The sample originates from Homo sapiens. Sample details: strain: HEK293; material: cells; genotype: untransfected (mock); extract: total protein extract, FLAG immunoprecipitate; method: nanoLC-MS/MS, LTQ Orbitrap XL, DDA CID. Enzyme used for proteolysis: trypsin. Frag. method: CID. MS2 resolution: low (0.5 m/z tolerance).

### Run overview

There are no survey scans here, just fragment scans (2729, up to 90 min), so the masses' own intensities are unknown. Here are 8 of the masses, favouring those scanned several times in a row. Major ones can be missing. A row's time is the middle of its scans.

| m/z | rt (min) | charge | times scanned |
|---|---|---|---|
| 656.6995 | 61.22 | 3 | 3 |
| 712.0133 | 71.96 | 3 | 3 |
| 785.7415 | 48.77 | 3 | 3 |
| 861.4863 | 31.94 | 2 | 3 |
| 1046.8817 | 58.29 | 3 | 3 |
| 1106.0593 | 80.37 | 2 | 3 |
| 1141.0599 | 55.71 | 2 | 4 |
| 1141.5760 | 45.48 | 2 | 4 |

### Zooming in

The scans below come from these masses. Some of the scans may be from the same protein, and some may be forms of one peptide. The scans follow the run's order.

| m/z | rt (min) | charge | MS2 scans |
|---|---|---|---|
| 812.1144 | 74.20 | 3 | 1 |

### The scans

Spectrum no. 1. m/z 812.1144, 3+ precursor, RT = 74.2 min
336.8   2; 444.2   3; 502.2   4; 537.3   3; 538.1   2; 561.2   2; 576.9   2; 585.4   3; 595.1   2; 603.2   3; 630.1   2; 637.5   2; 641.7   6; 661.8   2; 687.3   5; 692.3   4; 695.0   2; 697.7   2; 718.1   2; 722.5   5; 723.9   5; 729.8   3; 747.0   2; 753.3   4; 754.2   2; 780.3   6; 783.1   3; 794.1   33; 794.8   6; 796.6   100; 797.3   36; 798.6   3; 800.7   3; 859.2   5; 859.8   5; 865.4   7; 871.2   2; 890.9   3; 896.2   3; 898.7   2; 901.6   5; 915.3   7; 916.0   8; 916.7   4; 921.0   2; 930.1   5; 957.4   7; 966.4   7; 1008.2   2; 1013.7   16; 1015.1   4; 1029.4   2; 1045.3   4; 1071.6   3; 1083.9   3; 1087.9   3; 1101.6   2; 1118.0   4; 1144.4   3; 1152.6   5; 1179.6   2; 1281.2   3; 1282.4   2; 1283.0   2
Sequences that fit:
  FLESVEGNQN[Deamidated]YPLLLLTLLEK, probability 30%
  FLESVEGN[Deamidated]QNYPLLLLTLLEK, probability 15%
  FLESVEGNQ[Deamidated]NYPLLLLTLLEK, probability 10%
  FLESVEGNQNYPLLLLTLLEK isolated at M+1, probability 10%
Matched peaks for the leading candidate:
| m/z | ion |
|---|---|
| 502.2 | y4 |
| 576.9 | y10^2 |
| 930.1 | y16^2 |
| 916.0 | b16^2 |
| 585.4 | y5-18 |
| 1013.7 | y18-18^2 |
| 687.3 | b6-18 |
| 794.1 | b14-18^2 |

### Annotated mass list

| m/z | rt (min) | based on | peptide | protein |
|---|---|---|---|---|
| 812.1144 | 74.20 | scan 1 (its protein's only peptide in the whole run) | FLESVEGNQN[Deamidated]YPLLLLTLLEK (only a guess) | CSE1L, if the peptide is right (rests on one peptide) |